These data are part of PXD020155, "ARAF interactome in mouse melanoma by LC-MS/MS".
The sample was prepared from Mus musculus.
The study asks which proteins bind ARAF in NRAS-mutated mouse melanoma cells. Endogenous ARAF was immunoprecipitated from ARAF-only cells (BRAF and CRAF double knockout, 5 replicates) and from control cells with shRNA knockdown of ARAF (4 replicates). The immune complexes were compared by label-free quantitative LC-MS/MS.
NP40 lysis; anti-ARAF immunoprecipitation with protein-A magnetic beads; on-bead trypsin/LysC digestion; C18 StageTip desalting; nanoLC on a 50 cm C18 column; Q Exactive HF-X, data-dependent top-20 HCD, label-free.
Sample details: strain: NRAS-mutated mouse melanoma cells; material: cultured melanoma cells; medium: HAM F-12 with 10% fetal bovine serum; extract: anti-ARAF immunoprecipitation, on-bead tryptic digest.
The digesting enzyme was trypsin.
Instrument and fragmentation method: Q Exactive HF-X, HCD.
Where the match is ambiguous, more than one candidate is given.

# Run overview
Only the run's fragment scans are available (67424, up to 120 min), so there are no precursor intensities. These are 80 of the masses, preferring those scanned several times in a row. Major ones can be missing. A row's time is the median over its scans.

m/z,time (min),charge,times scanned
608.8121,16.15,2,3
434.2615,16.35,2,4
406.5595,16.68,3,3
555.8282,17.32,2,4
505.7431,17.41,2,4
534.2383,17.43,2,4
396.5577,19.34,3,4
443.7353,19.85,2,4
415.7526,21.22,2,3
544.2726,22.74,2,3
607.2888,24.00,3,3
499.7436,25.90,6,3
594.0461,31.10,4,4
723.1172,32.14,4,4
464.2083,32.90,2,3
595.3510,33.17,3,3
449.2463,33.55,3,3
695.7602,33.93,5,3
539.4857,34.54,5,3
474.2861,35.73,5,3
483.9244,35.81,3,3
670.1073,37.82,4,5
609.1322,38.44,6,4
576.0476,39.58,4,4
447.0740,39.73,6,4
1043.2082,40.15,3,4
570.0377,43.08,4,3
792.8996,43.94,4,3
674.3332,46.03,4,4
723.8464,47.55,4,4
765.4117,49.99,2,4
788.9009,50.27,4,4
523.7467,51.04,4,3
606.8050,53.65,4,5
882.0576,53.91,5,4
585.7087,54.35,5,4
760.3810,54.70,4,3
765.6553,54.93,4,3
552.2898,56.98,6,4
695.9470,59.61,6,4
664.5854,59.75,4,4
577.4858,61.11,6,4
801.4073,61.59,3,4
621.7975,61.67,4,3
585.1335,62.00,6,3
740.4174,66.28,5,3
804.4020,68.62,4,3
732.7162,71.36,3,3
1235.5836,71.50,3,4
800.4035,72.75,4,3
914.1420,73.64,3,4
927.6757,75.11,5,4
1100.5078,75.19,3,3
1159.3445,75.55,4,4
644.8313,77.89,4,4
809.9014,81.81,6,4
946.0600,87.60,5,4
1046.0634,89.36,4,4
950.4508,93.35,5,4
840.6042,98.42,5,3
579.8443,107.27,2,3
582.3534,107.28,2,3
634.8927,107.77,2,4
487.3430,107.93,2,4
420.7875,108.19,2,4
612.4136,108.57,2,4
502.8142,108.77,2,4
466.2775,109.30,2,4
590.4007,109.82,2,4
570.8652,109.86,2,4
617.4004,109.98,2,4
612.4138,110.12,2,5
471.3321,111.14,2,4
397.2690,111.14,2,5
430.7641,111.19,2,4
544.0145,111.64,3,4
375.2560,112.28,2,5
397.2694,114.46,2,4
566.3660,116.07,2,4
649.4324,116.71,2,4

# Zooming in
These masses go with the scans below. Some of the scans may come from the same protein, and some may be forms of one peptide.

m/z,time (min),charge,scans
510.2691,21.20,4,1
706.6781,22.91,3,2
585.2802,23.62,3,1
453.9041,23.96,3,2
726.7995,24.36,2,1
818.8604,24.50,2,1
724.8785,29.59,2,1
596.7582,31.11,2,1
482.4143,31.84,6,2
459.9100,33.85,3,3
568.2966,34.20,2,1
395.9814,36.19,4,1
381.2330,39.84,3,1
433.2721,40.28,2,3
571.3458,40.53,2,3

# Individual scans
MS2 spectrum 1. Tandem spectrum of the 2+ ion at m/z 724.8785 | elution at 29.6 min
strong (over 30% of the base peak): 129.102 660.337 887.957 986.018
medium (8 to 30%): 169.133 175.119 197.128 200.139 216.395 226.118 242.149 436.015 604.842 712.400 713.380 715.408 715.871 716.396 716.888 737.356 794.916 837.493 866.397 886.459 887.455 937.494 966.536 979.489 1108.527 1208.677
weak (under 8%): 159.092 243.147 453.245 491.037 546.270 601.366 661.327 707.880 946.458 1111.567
Proposed sequence: LAREIESSPQYR
Confidence: confident
Alternatives: n/a
Labelled peaks:
175.119 y1
453.245 b4-17
546.270 y4-17
712.400 b6
715.871 prec-18(2+)
737.356 y6
866.397 y7
886.459 b8
887.455 b8 13C
979.489 y8
1108.527 y9
1111.567 b10

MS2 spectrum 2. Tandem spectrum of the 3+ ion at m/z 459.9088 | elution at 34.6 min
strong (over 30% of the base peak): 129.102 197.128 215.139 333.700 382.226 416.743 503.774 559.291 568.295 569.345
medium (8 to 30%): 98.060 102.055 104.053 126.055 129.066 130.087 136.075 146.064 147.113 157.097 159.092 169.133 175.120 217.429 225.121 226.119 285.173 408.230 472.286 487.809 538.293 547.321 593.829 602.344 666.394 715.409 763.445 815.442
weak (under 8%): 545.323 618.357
Proposed sequence: EIESSPQYRLR
Confidence: fairly confident
Alternatives: n/a
Labelled peaks:
102.055 a1
136.075 imm Y
175.120 y1
215.139 a2
225.121 b2-18
226.119 int(PQ)
408.230 y6-17(2+)
416.743 y6(2+)
503.774 y8(2+)
559.291 y9-18(2+)
568.295 y9(2+)
815.442 y6-17

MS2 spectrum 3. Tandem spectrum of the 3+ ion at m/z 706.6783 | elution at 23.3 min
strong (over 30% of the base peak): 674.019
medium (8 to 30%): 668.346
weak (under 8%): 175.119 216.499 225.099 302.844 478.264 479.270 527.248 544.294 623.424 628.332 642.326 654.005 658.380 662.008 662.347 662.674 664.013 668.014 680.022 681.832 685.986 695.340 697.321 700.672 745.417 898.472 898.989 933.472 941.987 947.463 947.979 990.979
Proposed sequence: HSAVQRQGS(ph)GRESPSLVSR
Confidence: leaning
Alternatives: n/a
Labelled peaks:
175.119 y1
225.099 b2
544.294 y10(2+)
658.380 y6
674.019 prec-98(3+)
681.832 b13-98(2+)
700.672 prec-18(3+)
745.417 y7
898.472 y17-98(2+)
941.987 y18-98(2+)
947.463 y17(2+)
990.979 y18(2+)

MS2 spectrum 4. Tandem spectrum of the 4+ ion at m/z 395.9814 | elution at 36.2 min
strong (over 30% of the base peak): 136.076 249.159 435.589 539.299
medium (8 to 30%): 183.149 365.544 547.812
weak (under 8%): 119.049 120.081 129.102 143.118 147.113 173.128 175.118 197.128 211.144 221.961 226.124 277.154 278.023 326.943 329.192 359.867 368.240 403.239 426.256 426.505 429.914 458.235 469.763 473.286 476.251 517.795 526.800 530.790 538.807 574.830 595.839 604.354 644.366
Proposed sequence: YIPLPQRVREGPR
Confidence: confident
Alternatives: n/a
Labelled peaks:
136.076 imm Y
175.118 y1
183.149 int(IP-28)
211.144 int(IP)
249.159 a2
277.154 b2
326.943 y11(4+)
329.192 y3
365.544 y9(3+)
403.239 y10(3+)
426.256 y7-18(2+)
435.589 y11(3+)
458.235 y4
473.286 y12(3+)
538.807 y9-18(2+)
539.299 y9-17(2+)
547.812 y9(2+)
595.839 y10-17(2+)
604.354 y10(2+)
644.366 y11-17(2+)

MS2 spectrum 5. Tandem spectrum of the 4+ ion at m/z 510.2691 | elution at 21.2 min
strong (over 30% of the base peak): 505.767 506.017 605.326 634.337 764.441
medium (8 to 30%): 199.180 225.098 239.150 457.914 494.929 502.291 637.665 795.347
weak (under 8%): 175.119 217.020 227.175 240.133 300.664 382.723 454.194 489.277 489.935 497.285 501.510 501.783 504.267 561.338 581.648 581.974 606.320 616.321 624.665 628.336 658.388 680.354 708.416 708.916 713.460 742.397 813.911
Proposed sequence: HSAVQRQGSGRESPSLVSR
Confidence: fairly confident
Alternatives: n/a
Labelled peaks:
175.119 y1
225.098 b2
505.767 prec-18(4+)
506.017 prec-17(4+)
561.338 y5
581.648 y16(3+)
605.326 y17(3+)
616.321 y12(2+)
634.337 y18(3+)
658.388 y6
680.354 y13(2+)

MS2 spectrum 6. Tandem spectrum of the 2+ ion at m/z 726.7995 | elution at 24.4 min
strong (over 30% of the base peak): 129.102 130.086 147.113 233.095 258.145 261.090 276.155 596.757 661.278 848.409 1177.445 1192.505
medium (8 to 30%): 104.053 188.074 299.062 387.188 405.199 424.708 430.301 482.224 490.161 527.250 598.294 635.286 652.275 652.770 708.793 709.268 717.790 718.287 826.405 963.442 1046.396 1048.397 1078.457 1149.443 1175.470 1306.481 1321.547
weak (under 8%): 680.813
Proposed sequence: MENDDGRTEEEK
Confidence: confident
Alternatives: n/a
Labelled peaks:
104.053 imm M
129.102 y1-18
130.086 y1-17
147.113 y1
233.095 a2
258.145 y2-18
261.090 b2
276.155 y2
387.188 y3-18
405.199 y3
424.708 y7(2+)
482.224 y8(2+)
490.161 b4
596.757 y10(2+)
635.286 y5
652.275 y11-18(2+)
652.770 y11-17(2+)
661.278 y11(2+)
717.790 prec-18(2+)
718.287 prec-17(2+)
848.409 y7
963.442 y8
1048.397 b9
1078.457 y9
1149.443 a10
1175.470 y10-17
1177.445 b10
1192.505 y10
1306.481 b11
1321.547 y11

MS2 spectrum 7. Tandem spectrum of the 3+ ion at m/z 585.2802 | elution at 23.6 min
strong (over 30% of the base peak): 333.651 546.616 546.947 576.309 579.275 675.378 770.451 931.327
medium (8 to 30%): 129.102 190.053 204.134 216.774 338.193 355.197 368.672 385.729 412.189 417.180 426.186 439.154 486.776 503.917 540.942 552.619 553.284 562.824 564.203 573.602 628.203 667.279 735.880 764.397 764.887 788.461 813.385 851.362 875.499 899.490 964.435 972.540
Proposed sequence: QGSGRES(ph)PSLVSREGK
Confidence: leaning
Alternatives: QGS(ph)GRESPSLVSREGK [doubtful]
The doubt is over which residue is modified.
Labelled peaks (best match):
129.102 y1-18
204.134 y2
338.193 y6(2+)
385.729 y7-18(2+)
486.776 y9(2+)
552.619 prec-98(3+)
576.309 y5
579.275 prec-18(3+)
675.378 y6
735.880 y14-98(2+)
764.397 y15-98(2+)
770.451 y7-18
788.461 y7
813.385 y15(2+)
875.499 y8
972.540 y9

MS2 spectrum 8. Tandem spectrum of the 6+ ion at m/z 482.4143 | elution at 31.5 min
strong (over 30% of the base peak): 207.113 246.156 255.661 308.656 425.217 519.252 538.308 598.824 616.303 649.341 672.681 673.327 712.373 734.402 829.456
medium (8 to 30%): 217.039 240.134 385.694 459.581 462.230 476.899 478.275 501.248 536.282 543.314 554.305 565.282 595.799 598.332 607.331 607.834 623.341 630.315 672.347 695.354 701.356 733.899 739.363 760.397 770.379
Proposed sequence: GGRPGLSSLPPRGPHHLDNSSPGPGSEAR
Confidence: fairly confident
Alternatives: n/a
Labelled peaks:
246.156 y2
308.656 y6(2+)
385.694 y8(2+)
462.230 y4
519.252 y5
538.308 b6
607.331 b7-18
616.303 y6
649.341 b19(3+)
673.327 y7
712.373 b8
733.899 b15(2+)
734.402 b15(2+) 13C
770.379 y8

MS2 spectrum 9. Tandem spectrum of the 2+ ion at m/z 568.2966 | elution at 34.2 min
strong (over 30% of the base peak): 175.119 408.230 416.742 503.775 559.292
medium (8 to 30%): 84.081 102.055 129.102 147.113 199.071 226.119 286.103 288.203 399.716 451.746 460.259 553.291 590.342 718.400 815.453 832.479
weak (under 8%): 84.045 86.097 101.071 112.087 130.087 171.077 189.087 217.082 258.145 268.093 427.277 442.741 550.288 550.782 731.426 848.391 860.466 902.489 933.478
Compared with scan 2, this peptide measures about 242.13 Da lighter. Recurring here: that scan's y1, y6(2+) and y8(2+).
Proposed sequence: ESSPQYRLR
Confidence: confident
Alternatives: n/a
Labelled peaks:
84.045 imm E-18
86.097 imm L/I
101.071 imm Q
102.055 a1
112.087 imm R-17
175.119 y1
189.087 a2
199.071 b2-18
217.082 b2
226.119 int(PQ)
286.103 b3-18
288.203 y2
408.230 y6-17(2+)
416.742 y6(2+)
427.277 y3-17
451.746 y7-17(2+)
460.259 y7(2+)
503.775 y8(2+)
559.292 prec-18(2+)
590.342 y4-17
718.400 y5-17
815.453 y6-17
832.479 y6
848.391 b7
902.489 y7-17

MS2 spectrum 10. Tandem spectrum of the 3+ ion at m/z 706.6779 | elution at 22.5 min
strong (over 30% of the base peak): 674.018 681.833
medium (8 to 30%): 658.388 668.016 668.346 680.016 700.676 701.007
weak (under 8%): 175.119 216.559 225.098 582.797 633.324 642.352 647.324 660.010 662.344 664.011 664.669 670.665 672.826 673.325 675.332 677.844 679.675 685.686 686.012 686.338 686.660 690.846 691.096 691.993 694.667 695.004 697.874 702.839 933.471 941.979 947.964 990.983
Relative to scan 5, the neutral mass is about 79.96 Da heavier. Recurring here: scan 5's b2, y1 and y6.
Proposed sequence: HSAVQRQGSGRES(ph)PSLVSR
Confidence: leaning
Alternatives: n/a
Labelled peaks:
175.119 y1
225.098 b2
582.797 b11(2+)
647.324 b12(2+)
658.388 y6
674.018 prec-98(3+)
681.833 b13-98(2+)
700.676 prec-18(3+)
701.007 prec-17(3+)
933.471 b9-18
990.983 y18(2+)

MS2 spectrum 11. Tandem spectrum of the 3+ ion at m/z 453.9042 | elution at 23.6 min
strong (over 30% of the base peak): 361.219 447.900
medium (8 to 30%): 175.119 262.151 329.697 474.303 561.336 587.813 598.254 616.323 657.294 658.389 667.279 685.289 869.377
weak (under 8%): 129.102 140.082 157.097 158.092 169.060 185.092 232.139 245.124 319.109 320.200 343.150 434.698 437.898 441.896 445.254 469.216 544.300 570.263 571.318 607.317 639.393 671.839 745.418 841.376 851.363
Compared with scan 5, the neutral mass is about 678.36 Da lighter. Shared peaks include scan 5's y1, y5, y6 and y12(2+).
Proposed sequence: QGSGRESPSLVSR
Confidence: confident
Alternatives: n/a
Labelled peaks:
157.097 int(SP-28)
158.092 a2
169.060 b2-17
175.119 y1
185.092 int(SP)
245.124 a3
262.151 y2
329.697 y6(2+)
343.150 b7-17(2+)
361.219 y3
434.698 b9-18(2+)
447.900 prec-18(3+)
469.216 b5-17
474.303 y4
544.300 y10(2+)
561.336 y5
587.813 y11(2+)
598.254 b6-17
607.317 y12-18(2+)
616.323 y12(2+)
658.389 y6
685.289 b7-17
745.418 y7
869.377 b9-17

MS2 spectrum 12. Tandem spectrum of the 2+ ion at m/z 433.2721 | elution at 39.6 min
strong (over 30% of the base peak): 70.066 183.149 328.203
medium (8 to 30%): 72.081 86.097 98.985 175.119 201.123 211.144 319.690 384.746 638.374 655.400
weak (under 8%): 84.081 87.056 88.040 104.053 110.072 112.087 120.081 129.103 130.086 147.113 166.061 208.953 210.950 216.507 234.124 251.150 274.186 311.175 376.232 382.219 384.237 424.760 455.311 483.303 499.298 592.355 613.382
Proposed sequence: PLPQRVR
Confidence: leaning
Alternatives: n/a
Labelled peaks:
70.066 imm P
72.081 imm V
86.097 imm L/I
112.087 imm R-17
175.119 y1
183.149 a2
211.144 b2
274.186 y2
319.690 y5-17(2+)
328.203 y5(2+)
376.232 y6-17(2+)
382.219 int(PQR)
384.237 int(QRV)
384.746 y6(2+)
424.760 prec-17(2+)
592.355 b5
638.374 y5-17
655.400 y5

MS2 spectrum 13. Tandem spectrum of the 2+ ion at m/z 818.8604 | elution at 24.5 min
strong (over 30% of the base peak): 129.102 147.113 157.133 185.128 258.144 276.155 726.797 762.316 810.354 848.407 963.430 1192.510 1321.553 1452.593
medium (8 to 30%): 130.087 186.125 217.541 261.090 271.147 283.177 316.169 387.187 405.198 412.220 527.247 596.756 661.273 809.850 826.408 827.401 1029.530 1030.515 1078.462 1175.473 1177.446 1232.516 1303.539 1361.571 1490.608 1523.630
Against scan 6, the neutral mass is about 184.12 Da heavier. Shared peaks include scan 6's y3, y7, y8, y9, y10, y10(2+), y11 and y11(2+). Shifted by that mass: scan 6's b9 to 1232.516 (b11 here), b10 to 1361.571 (b12 here), b11 to 1490.608 (b13 here).
Proposed sequence: IAMENDDGRTEEEK
Confidence: confident
Alternatives: n/a
Labelled peaks:
129.102 y1-18
130.087 y1-17
147.113 y1
157.133 a2
185.128 b2
258.144 y2-18
261.090 int(ME)
276.155 y2
316.169 b3
387.187 y3-18
405.198 y3
596.756 y10(2+)
661.273 y11(2+)
726.797 y12(2+)
762.316 y13(2+)
809.850 prec-18(2+)
810.354 prec-17(2+)
848.407 y7
963.430 y8
1078.462 y9
1175.473 y10-17
1192.510 y10
1232.516 b11
1303.539 y11-18
1321.553 y11
1361.571 b12
1452.593 y12
1490.608 b13
1523.630 y13

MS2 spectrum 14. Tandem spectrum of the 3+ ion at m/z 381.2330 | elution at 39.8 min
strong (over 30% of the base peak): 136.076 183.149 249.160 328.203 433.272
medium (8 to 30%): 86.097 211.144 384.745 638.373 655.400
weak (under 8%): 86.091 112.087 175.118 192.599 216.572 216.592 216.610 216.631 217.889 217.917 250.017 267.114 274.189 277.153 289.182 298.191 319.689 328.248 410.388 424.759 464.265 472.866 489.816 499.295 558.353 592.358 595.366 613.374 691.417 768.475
Against scan 4, the neutral mass is about 439.22 Da lighter. Shared peaks include that scan's b2 and y1. Shifted by that mass, divided by the ion's charge: scan 4's y9(2+) to 328.203 (y5(2+) here), y10(2+) to 384.745 (y6(2+) here), y11(3+) to 289.182 (y7(3+) here).
Proposed sequence: YIPLPQRVR
Confidence: confident
Alternatives: n/a
Labelled peaks:
86.097 imm L/I
112.087 imm R-17
136.076 imm Y
175.118 y1
183.149 int(IP-28)
211.144 int(IP)
249.160 a2
274.189 y2
277.153 b2
289.182 y7(3+)
319.689 y5-17(2+)
328.203 y5(2+)
384.745 y6(2+)
424.759 y7-17(2+)
433.272 y7(2+)
489.816 y8(2+)
558.353 y4
592.358 int(PLPQR)
638.373 y5-17
655.400 y5
768.475 y6

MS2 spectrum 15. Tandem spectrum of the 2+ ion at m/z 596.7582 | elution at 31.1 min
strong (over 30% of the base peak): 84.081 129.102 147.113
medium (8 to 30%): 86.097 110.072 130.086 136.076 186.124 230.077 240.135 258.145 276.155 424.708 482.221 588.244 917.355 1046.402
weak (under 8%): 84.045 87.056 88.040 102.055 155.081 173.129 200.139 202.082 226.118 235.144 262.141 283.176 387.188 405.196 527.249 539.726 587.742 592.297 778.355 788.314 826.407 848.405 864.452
Compared with scan 6, this peptide measures about 260.08 Da lighter. Shared peaks include that scan's y1, y2, y3, y7, y7(2+) and y8(2+). Moved by the same mass: that scan's b4 to 230.077 (b2 here), b9 to 788.314 (b7 here), b10 to 917.355 (b8 here), b11 to 1046.402 (b9 here).
Proposed sequence: NDDGRTEEEK
Confidence: confident
Alternatives: n/a
Labelled peaks:
84.045 imm E-18
84.081 imm K-17
87.056 a1
88.040 imm D
102.055 imm E
129.102 y1-18
130.086 y1-17
147.113 y1
202.082 a2
230.077 b2
258.145 y2-18
276.155 y2
387.188 y3-18
405.196 y3
424.708 y7(2+)
482.221 y8(2+)
539.726 y9(2+)
587.742 prec-18(2+)
588.244 prec-17(2+)
788.314 b7
848.405 y7
917.355 b8
1046.402 b9

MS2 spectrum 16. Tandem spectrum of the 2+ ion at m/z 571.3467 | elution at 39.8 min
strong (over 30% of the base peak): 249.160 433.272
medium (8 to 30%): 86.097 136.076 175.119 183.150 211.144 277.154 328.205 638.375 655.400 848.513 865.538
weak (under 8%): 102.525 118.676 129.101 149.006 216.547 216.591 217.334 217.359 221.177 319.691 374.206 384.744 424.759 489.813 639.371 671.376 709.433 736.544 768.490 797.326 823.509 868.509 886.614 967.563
Same neutral mass as scan 14, at another charge and at about the same time. The peaks in common include scan 14's b2, y1, y5, y5(2+), y6, y6(2+), y7(2+) and y8(2+).
Proposed sequence: YIPLPQRVR
Confidence: confident
Alternatives: n/a
Labelled peaks:
86.097 imm L/I
136.076 imm Y
175.119 y1
183.150 int(IP-28)
211.144 int(IP)
249.160 a2
277.154 b2
319.691 y5-17(2+)
328.205 y5(2+)
374.206 b3
384.744 y6(2+)
424.759 y7-17(2+)
433.272 y7(2+)
489.813 y8(2+)
638.375 y5-17
655.400 y5
768.490 y6
848.513 y7-17
865.538 y7
868.509 b7
967.563 b8

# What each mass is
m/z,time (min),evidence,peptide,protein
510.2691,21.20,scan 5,HSAVQRQGSGRESPSLVSR,Atxn2l
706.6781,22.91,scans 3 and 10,HSAVQRQGSGRES(ph)PSLVSR (uncertain),"Atxn2l, if the peptide is right"
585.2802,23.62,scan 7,QGSGRES(ph)PSLVSREGK (site uncertain),Atxn2l
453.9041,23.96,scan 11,QGSGRESPSLVSR,Atxn2l
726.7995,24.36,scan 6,MENDDGRTEEEK,Atxn2l
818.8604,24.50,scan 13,IAMENDDGRTEEEK,Atxn2l
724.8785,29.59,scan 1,LAREIESSPQYR,Atxn2l
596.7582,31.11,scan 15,NDDGRTEEEK,Atxn2l
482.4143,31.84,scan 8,GGRPGLSSLPPRGPHHLDNSSPGPGSEAR,Atxn2l
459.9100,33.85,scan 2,EIESSPQYRLR,Atxn2l
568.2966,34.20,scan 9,ESSPQYRLR,Atxn2l
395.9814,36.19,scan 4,YIPLPQRVREGPR,Atxn2l
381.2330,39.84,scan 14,YIPLPQRVR,Atxn2l
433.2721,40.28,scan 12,PLPQRVR (uncertain),"Atxn2l, if the peptide is right"
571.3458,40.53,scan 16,YIPLPQRVR,Atxn2l

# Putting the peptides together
- Scans 1, 2, 4, 5, 6, 7, 8, 9, 11, 13, 14, 15 and 16: 12 peptides of Ataxin-2-like protein (Atxn2l, Q7TQH0). These scans cover residues 297-359 and 369-397 of its 1049 residues. Scans 3, 10 and 12 may belong here too.